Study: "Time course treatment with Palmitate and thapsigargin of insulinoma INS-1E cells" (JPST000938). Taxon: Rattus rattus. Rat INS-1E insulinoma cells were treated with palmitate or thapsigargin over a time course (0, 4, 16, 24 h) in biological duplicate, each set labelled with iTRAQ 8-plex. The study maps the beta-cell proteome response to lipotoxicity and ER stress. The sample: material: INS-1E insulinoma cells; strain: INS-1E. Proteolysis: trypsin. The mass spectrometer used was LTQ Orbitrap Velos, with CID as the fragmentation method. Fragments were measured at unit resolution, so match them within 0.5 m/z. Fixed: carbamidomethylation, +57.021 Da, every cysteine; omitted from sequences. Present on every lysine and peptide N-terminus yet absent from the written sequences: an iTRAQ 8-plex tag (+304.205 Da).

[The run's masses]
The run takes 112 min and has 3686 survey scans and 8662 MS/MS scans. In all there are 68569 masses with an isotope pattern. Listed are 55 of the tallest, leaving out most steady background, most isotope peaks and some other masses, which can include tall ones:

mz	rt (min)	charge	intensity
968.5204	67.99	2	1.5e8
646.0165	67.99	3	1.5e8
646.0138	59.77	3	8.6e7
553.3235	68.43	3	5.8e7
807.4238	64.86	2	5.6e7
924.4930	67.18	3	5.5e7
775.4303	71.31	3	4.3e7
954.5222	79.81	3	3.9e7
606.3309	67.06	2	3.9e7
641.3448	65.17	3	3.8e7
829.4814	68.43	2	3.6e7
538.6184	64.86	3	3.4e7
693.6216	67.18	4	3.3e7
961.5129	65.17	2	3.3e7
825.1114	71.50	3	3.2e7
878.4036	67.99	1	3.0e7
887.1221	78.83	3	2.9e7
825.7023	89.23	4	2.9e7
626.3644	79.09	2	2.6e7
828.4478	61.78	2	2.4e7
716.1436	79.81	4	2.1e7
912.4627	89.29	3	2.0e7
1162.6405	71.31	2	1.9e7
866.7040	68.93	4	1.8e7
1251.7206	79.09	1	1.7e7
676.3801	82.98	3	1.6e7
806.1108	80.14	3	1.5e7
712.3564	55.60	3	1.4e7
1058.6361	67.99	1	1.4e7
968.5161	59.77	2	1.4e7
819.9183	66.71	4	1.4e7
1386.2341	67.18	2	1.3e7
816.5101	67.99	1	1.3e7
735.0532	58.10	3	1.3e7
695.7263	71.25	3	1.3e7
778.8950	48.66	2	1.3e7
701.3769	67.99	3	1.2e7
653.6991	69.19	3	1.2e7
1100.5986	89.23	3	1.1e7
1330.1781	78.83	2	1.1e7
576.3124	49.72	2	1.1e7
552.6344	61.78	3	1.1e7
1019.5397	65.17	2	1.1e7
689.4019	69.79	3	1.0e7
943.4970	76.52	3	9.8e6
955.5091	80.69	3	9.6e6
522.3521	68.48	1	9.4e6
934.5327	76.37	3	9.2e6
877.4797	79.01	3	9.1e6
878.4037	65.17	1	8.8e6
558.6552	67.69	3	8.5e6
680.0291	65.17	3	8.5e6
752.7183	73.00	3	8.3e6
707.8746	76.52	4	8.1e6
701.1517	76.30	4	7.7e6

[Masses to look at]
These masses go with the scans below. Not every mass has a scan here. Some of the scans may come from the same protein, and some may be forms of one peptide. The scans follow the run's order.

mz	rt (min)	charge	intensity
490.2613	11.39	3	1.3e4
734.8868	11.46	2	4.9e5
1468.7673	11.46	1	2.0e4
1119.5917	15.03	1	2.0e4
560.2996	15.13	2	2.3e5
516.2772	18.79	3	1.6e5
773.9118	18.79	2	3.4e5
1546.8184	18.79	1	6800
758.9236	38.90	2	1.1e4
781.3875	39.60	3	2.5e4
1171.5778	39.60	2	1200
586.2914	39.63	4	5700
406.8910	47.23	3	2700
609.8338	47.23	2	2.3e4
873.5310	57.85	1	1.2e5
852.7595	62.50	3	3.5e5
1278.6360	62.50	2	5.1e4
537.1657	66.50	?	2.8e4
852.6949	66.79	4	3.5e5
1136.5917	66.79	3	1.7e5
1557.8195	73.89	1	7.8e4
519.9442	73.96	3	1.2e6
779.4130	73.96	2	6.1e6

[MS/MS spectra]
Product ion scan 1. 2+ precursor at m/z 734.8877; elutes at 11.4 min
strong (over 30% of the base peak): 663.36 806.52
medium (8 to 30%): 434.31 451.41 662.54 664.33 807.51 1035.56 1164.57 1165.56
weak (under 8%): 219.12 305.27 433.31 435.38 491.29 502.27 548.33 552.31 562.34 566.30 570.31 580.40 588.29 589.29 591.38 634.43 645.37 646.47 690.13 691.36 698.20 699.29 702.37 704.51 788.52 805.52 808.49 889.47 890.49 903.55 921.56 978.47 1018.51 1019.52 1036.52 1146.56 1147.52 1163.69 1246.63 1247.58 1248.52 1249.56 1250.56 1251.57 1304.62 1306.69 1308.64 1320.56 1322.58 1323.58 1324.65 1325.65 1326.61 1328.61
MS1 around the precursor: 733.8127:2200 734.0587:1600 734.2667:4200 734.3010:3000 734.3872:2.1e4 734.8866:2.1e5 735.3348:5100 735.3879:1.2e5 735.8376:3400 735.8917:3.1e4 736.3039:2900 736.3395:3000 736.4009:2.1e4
Ion assignments:
- b1, 434.31
- b1 iso1, 435.38
- y1, 451.41
- b2, 491.29
- b3, 548.33
- y2-H2O, 562.34
- y2, 580.40
- b4-H2O, 645.37
- b4-H2O iso1, 646.47
- b4, 663.36
- b4 iso1, 664.33
- y3-H2O, 691.36
- y4-H2O, 788.52
- y4, 806.52
- y4 iso1, 807.51
- b6, 889.47
- b6 iso1, 890.49
- y7, 1035.56
- y7 iso1, 1036.52
Peptide call: EGGDPEEK
Match confidence: 0.99
Source protein: Multiple myeloma tumor-associated protein 2 homolog (Mmtag2, Q5M9I6, Rattus norvegicus)

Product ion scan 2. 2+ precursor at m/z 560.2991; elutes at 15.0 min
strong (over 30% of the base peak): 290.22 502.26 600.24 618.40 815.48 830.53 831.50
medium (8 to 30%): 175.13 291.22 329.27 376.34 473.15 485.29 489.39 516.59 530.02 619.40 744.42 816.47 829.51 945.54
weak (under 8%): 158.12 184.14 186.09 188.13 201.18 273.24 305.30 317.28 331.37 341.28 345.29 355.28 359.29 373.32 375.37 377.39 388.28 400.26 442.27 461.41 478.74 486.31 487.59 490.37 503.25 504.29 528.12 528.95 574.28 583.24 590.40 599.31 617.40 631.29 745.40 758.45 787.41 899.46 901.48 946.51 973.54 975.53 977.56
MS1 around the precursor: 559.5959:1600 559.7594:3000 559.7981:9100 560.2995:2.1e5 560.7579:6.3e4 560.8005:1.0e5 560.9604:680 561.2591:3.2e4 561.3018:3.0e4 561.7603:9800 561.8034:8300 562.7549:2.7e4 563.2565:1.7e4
Ion assignments:
- y1-NH3, 158.12
- y1, 175.13
- y2-NH3, 273.24
- y2, 290.22
- b1, 376.34
- b1 iso1, 377.39
- y3-NH3, 388.28
- a2, 461.41
- y4-NH3, 485.29
- y4-NH3 iso1, 486.31
- b2, 489.39
- b2 iso1, 490.37
- y4, 502.26
- y4 iso1, 503.25
- a3, 590.40
- b3, 618.40
- b3 iso1, 619.40
- y5, 631.29
- y6, 744.42
- y6 iso1, 745.40
- b5, 830.53
- b5 iso1, 831.50
- b6, 945.54
- b6 iso1, 946.51
Peptide call: ALEPDDR
Match confidence: 0.98
Source protein: Chloride channel CLIC-like protein 1 (Clcc1, Q9WU61, Rattus norvegicus)

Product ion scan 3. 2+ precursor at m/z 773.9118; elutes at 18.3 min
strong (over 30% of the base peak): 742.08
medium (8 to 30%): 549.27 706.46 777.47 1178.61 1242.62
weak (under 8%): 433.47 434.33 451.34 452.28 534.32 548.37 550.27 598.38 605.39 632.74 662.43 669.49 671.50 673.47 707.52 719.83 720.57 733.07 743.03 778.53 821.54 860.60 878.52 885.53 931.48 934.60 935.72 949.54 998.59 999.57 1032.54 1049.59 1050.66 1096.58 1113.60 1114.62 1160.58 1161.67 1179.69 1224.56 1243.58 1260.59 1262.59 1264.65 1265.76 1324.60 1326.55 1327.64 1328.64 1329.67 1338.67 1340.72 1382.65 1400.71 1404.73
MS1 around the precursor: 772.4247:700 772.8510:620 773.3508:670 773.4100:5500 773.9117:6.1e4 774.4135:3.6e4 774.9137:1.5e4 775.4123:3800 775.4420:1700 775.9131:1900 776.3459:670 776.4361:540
Ion assignments:
- y1, 451.34
- y1 iso1, 452.28
- b2, 549.27
- b2 iso1, 550.27
- y2, 598.38
- b3, 662.43
- y3, 669.49
- b4, 777.47
- b4 iso1, 778.53
- b5, 878.52
- y5, 885.53
- b6-H2O, 931.48
- b6, 949.54
- y6, 998.59
- y6 iso1, 999.57
- y7, 1113.60
- y7 iso1, 1114.62
Peptide call: EDIDTAM[Oxidation]K
Match confidence: 0.99
Source protein: Hydroxyacyl-coenzyme A dehydrogenase, mitochondrial (Hadh, Q9WVK7, Rattus norvegicus)

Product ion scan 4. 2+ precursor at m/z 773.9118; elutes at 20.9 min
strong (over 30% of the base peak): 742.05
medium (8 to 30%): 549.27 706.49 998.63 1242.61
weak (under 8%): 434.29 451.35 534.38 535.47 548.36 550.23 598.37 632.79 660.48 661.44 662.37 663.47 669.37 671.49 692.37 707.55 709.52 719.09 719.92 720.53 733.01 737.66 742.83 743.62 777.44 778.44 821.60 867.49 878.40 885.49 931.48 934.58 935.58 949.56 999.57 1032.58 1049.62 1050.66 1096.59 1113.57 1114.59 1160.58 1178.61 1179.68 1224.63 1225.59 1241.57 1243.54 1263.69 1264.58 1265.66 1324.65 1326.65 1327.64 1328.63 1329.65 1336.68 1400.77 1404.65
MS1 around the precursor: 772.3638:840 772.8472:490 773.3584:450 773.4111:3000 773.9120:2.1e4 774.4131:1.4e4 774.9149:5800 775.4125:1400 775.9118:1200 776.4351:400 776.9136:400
The same precursor as scan 3, but 3 min later. Shared peaks include that scan's b3, b4, b6, y1, y3, y5, y6 and y7.
Ion assignments:
- y1, 451.35
- y7-H2O^2+, 548.36
- b2, 549.27
- b2 iso1, 550.23
- b3, 662.37
- b3 iso1, 663.47
- y3, 669.37
- b4, 777.44
- b4 iso1, 778.44
- y5, 885.49
- b6-H2O, 931.48
- b6, 949.56
- y6, 998.63
- y6 iso1, 999.57
- y7, 1113.57
- y7 iso1, 1114.59
Peptide call: EDIDTAM[Oxidation]K
Match confidence: 0.99
Source protein: Hydroxyacyl-coenzyme A dehydrogenase, mitochondrial (Hadh, Q9WVK7, Rattus norvegicus)

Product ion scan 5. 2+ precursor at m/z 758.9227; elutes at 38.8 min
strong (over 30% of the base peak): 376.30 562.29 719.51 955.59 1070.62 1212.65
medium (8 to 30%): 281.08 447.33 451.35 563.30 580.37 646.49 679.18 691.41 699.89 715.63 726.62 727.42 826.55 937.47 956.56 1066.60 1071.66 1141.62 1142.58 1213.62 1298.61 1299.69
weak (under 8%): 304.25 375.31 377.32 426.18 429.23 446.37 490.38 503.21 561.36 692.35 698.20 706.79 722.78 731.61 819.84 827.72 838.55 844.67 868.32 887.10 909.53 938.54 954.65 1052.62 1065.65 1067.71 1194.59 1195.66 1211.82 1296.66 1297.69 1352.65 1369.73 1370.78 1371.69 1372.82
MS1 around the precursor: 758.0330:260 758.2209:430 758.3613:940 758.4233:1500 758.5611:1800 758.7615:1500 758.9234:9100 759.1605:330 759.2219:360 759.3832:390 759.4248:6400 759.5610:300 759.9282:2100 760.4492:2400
Ion assignments:
- b1, 376.30
- b1 iso1, 377.32
- b2-H2O, 429.23
- b2, 447.33
- y1, 451.35
- b3, 562.29
- b3 iso1, 563.30
- y2, 580.37
- b4, 691.41
- b4 iso1, 692.35
- y4, 826.55
- y4 iso1, 827.72
- b5, 838.55
- a6, 909.53
- b6, 937.47
- y5, 955.59
- y5 iso1, 956.56
- y6-H2O, 1052.62
- b7, 1066.60
- b7 iso1, 1067.71
- y6, 1070.62
- y6 iso1, 1071.66
- y7, 1141.62
- y7 iso1, 1142.58
Peptide call: AADEFVEK
Match confidence: 0.99
Source protein: Hydroxyacyl-coenzyme A dehydrogenase, mitochondrial (Hadh, Q9WVK7, Rattus norvegicus)

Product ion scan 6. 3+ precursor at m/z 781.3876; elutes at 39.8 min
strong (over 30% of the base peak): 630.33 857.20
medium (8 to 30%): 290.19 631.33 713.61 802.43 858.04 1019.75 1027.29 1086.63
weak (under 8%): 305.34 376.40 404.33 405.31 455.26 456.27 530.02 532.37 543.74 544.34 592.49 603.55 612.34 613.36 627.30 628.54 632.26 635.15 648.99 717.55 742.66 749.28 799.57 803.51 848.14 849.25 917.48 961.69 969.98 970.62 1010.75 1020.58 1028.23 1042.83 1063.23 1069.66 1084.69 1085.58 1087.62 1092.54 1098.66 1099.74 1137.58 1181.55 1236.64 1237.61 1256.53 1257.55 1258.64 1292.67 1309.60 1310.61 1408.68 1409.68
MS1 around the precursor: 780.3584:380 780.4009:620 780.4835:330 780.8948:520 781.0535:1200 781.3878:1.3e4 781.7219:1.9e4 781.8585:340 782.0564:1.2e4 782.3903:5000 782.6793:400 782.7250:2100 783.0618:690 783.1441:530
Ion assignments:
- y2, 290.19
- b1, 404.33
- b2, 532.37
- b8^2+, 592.49
- y5-H2O, 612.34
- y5-NH3, 613.36
- y5, 630.33
- y5 iso1, 631.33
- b9^2+, 648.99
- b10^2+, 713.61
- y7, 802.43
- y7 iso1, 803.51
- b13^2+, 857.20
- y8, 917.48
- b16^2+, 1027.29
- b17^2+, 1084.69
- b7, 1086.63
- b7 iso1, 1087.62
- y11, 1256.53
- y11 iso1, 1257.55
Peptide call: VQARPTEPLEDGDPQDDR
Match confidence: 0.99
Source protein: PWP1 homolog, endonuclein (Pwp1, A0ABK0LFY1, Rattus norvegicus)

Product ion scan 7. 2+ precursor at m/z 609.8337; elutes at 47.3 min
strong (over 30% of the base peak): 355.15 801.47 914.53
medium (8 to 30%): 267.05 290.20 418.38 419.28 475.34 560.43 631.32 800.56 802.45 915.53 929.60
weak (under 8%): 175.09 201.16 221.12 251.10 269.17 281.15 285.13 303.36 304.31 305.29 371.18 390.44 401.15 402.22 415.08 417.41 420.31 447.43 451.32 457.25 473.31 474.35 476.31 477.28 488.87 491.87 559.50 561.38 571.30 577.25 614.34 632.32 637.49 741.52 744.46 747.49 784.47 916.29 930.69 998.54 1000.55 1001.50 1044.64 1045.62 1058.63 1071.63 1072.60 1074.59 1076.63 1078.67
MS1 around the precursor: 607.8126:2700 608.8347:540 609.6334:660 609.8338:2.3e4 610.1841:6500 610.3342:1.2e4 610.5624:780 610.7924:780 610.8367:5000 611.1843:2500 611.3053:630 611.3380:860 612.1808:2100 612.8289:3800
Ion assignments:
- y1, 175.09
- y2, 290.20
- a1, 390.44
- b1, 418.38
- y3, 419.28
- y3 iso1, 420.31
- a2, 447.43
- b2, 475.34
- b2 iso1, 476.31
- a3, 560.43
- y5, 631.32
- y5 iso1, 632.32
- y6, 744.46
- b5, 800.56
- y7, 801.47
- y7 iso1, 802.45
- b6, 929.60
- b6 iso1, 930.69
- b7, 1044.64
- b7 iso1, 1045.62
Peptide call: LGLPDEDR
Match confidence: 0.99
Source protein: Chloride channel CLIC-like protein 1 (Clcc1, Q9WU61, Rattus norvegicus)

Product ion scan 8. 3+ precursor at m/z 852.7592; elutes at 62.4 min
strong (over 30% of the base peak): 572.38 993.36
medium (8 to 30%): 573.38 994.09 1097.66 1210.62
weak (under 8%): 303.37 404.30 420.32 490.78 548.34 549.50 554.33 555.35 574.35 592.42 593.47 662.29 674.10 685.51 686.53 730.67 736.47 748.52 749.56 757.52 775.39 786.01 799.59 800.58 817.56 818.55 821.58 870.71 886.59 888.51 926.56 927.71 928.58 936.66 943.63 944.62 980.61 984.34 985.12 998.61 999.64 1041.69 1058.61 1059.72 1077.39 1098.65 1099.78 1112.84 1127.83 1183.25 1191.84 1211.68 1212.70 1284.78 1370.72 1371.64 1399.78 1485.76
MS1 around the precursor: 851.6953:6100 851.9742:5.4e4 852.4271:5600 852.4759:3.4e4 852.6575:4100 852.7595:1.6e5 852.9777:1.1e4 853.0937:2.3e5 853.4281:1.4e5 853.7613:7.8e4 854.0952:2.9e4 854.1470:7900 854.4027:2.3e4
Ion assignments:
- y3, 404.30
- y5-H2O, 554.33
- y5, 572.38
- y5 iso1, 573.38
- y6, 685.51
- y6 iso1, 686.53
- b5, 748.52
- b5 iso1, 749.56
- y7, 799.59
- y7 iso1, 800.58
- b6-H2O, 817.56
- y8, 886.59
- b15-H2O^2+, 927.71
- y9, 943.63
- y9 iso1, 944.62
- b16^2+, 993.36
- b7, 998.61
- b7 iso1, 999.64
- y10, 1058.61
- y10 iso1, 1059.72
- b18^2+, 1077.39
- b8, 1097.66
- b8 iso1, 1098.65
- b20^2+, 1191.84
- b9, 1210.62
- b9 iso1, 1211.68
Peptide call: AGDTVSYVICQDGSNLPATQR
Match confidence: 0.99
Source protein: DNA polymerase alpha catalytic subunit (Pola1, O89042, Rattus norvegicus)

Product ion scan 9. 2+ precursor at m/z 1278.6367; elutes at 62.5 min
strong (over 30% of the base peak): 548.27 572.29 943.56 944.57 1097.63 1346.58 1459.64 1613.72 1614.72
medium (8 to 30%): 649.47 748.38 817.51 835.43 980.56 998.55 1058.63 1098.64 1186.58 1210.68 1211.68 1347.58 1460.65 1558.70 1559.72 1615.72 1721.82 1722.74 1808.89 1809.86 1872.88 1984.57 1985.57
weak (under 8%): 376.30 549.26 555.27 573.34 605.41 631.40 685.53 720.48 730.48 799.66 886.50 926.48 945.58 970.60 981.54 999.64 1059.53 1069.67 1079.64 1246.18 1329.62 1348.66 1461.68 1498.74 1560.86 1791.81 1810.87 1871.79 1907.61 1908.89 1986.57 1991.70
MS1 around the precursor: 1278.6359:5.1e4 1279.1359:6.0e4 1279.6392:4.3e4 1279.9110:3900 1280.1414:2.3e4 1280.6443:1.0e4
The same neutral mass as scan 8, in a different charge state and at about the same time. The peaks in common include scan 8's b7, b8, b9, y5, y6, y8, y9 and y10.
Ion assignments:
- b1, 376.30
- b3, 548.27
- b3 iso1, 549.26
- y5-NH3, 555.27
- y5, 572.29
- y5 iso1, 573.34
- b4-H2O, 631.40
- b4, 649.47
- y6, 685.53
- a5, 720.48
- b5, 748.38
- b6-H2O, 817.51
- b6, 835.43
- y8, 886.50
- y9-NH3, 926.48
- y9, 943.56
- y9 iso1, 944.57
- a7, 970.60
- b7-H2O, 980.56
- b7-H2O iso1, 981.54
- b7, 998.55
- b7 iso1, 999.64
- y10, 1058.63
- y10 iso1, 1059.53
- a8, 1069.67
- b8-H2O, 1079.64
- b8, 1097.63
- b8 iso1, 1098.64
- y11, 1186.58
- b9, 1210.68
- b9 iso1, 1211.68
- y12-NH3, 1329.62
- y12, 1346.58
- y12 iso1, 1347.58
- y13, 1459.64
- y13 iso1, 1460.65
- b11, 1498.74
- y14, 1558.70
- y14 iso1, 1559.72
- b12, 1613.72
- b12 iso1, 1614.72
- y15, 1721.82
- y15 iso1, 1722.74
- y16-NH3, 1791.81
- y16, 1808.89
- y16 iso1, 1809.86
- b15, 1871.79
Peptide call: AGDTVSYVICQDGSNLPATQR
Match confidence: 0.99
Source protein: DNA polymerase alpha catalytic subunit (Pola1, O89042, Rattus norvegicus)

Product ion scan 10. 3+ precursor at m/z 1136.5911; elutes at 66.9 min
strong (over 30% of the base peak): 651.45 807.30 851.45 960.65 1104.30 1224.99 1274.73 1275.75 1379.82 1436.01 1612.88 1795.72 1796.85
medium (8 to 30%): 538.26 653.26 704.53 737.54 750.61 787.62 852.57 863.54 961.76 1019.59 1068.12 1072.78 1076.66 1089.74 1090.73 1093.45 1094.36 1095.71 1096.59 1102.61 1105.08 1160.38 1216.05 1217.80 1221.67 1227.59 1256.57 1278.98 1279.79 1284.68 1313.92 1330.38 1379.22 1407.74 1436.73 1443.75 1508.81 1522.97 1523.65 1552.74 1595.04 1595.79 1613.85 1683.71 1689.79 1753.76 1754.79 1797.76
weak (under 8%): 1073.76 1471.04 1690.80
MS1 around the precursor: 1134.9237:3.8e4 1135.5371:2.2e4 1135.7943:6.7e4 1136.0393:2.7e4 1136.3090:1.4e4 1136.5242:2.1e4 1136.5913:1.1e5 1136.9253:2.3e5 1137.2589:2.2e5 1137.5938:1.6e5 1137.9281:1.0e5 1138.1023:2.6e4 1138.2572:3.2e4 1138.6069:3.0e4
Ion assignments:
- y2, 538.26
- y3, 651.45
- b4 or b11^2+, 704.53
- y4, 750.61
- y12^2+, 807.30
- b5, 851.45
- b5 iso1, 852.57
- y5 or y13^2+, 863.54
- y6, 960.65
- y6 iso1, 961.76
- b7, 1019.59
- y7, 1089.74
- y7 iso1, 1090.73
- y17^2+, 1094.36
- b8-H2O, 1102.61
- b19^2+, 1160.38
- y8, 1217.80
- b9, 1221.67
- b20^2+, 1224.99
- y9, 1274.73
- y9 iso1, 1275.75
- b23^2+ or y23-H2O^2+, 1379.22
- b11, 1407.74
- b24^2+, 1436.01
- y24-H2O^2+, 1443.75
- b25-NH3^2+, 1471.04
- y12-H2O, 1595.04
- y12, 1612.88
- y12 iso1, 1613.85
- b14, 1795.72
- b14 iso1, 1796.85
Peptide call: AQEAM[Oxidation]PATTGEDCLPLQGQEPLVISK
Match confidence: 0.99
Source protein: Golgin subfamily A member 1 (Golga1, A6JEW1, Rattus norvegicus)

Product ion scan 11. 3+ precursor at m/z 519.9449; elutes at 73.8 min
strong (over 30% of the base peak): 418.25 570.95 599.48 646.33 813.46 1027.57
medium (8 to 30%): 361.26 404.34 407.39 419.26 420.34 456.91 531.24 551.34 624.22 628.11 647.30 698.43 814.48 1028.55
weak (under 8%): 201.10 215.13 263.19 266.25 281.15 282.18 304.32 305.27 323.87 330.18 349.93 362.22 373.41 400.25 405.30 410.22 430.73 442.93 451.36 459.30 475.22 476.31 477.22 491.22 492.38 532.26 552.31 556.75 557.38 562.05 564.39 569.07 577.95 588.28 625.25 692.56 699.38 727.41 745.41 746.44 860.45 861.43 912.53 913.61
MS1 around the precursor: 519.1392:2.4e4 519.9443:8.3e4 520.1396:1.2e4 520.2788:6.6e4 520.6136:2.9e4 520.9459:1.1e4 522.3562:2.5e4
Ion assignments:
- y5^2+, 266.25
- y2, 304.32
- y3, 361.26
- y3 iso1, 362.22
- y7^2+, 373.41
- b1, 404.34
- b1 iso1, 405.30
- b4^2+, 407.39
- y4, 418.25
- y4 iso1, 419.26
- y8^2+, 430.73
- b5^2+, 456.91
- y5, 531.24
- y5 iso1, 532.26
- b2, 551.34
- b2 iso1, 552.31
- b7^2+, 570.95
- y10^2+, 577.95
- b8^2+, 599.48
- b9^2+, 628.11
- y6, 646.33
- y6 iso1, 647.30
- b10^2+, 692.56
- b3, 698.43
- b3 iso1, 699.38
- y7, 745.41
- y7 iso1, 746.44
- b4, 813.46
- b4 iso1, 814.48
- y8, 860.45
- y8 iso1, 861.43
- b5, 912.53
- b5 iso1, 913.61
- b6, 1027.57
- b6 iso1, 1028.55
Peptide call: VFFDVDIGGER
Match confidence: 0.99
Source protein: Peptidyl-prolyl cis-trans isomerase D (Ppid, Q6DGG0, Rattus norvegicus)

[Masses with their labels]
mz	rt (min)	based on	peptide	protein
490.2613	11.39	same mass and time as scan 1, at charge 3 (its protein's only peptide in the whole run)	EGGDPEEK	Mmtag2 (rests on one peptide)
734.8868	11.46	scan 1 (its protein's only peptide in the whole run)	EGGDPEEK	Mmtag2 (rests on one peptide)
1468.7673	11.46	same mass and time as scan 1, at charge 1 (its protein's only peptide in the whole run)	EGGDPEEK	Mmtag2 (rests on one peptide)
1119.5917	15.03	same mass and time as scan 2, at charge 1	ALEPDDR	Clcc1
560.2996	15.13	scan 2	ALEPDDR	Clcc1
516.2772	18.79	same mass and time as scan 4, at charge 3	EDIDTAM[Oxidation]K	Hadh
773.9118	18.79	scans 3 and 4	EDIDTAM[Oxidation]K	Hadh
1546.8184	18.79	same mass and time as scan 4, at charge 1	EDIDTAM[Oxidation]K	Hadh
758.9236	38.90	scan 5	AADEFVEK	Hadh
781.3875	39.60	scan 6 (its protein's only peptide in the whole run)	VQARPTEPLEDGDPQDDR	Pwp1 (rests on one peptide)
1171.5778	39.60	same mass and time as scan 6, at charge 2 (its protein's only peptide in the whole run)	VQARPTEPLEDGDPQDDR	Pwp1 (rests on one peptide)
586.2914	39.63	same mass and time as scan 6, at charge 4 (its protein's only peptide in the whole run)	VQARPTEPLEDGDPQDDR	Pwp1 (rests on one peptide)
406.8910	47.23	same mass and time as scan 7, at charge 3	LGLPDEDR	Clcc1
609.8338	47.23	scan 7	LGLPDEDR	Clcc1
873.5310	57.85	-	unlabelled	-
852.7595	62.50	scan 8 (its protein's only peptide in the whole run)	AGDTVSYVICQDGSNLPATQR	Pola1 (rests on one peptide)
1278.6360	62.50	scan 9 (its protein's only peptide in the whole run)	AGDTVSYVICQDGSNLPATQR	Pola1 (rests on one peptide)
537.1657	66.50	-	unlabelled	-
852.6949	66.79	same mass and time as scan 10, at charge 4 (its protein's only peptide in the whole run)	AQEAM[Oxidation]PATTGEDCLPLQGQEPLVISK	Golga1 (rests on one peptide)
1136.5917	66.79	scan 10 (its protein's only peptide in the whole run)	AQEAM[Oxidation]PATTGEDCLPLQGQEPLVISK	Golga1 (rests on one peptide)
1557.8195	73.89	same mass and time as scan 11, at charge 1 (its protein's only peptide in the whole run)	VFFDVDIGGER	Ppid (rests on one peptide)
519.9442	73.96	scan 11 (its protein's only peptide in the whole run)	VFFDVDIGGER	Ppid (rests on one peptide)
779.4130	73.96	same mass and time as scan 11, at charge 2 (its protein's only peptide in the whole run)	VFFDVDIGGER	Ppid (rests on one peptide)

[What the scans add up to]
- Scans 2 and 7: 2 peptides of Chloride channel CLIC-like protein 1 (Clcc1, Q9WU61, Rattus norvegicus). These scans cover residues 111-118 and 373-379 of its 541 residues.
- Scans 3, 4 and 5: 2 peptides of Hydroxyacyl-coenzyme A dehydrogenase, mitochondrial (Hadh, Q9WVK7, Rattus norvegicus). These scans cover residues 88-95 and 242-249 of its 314 residues.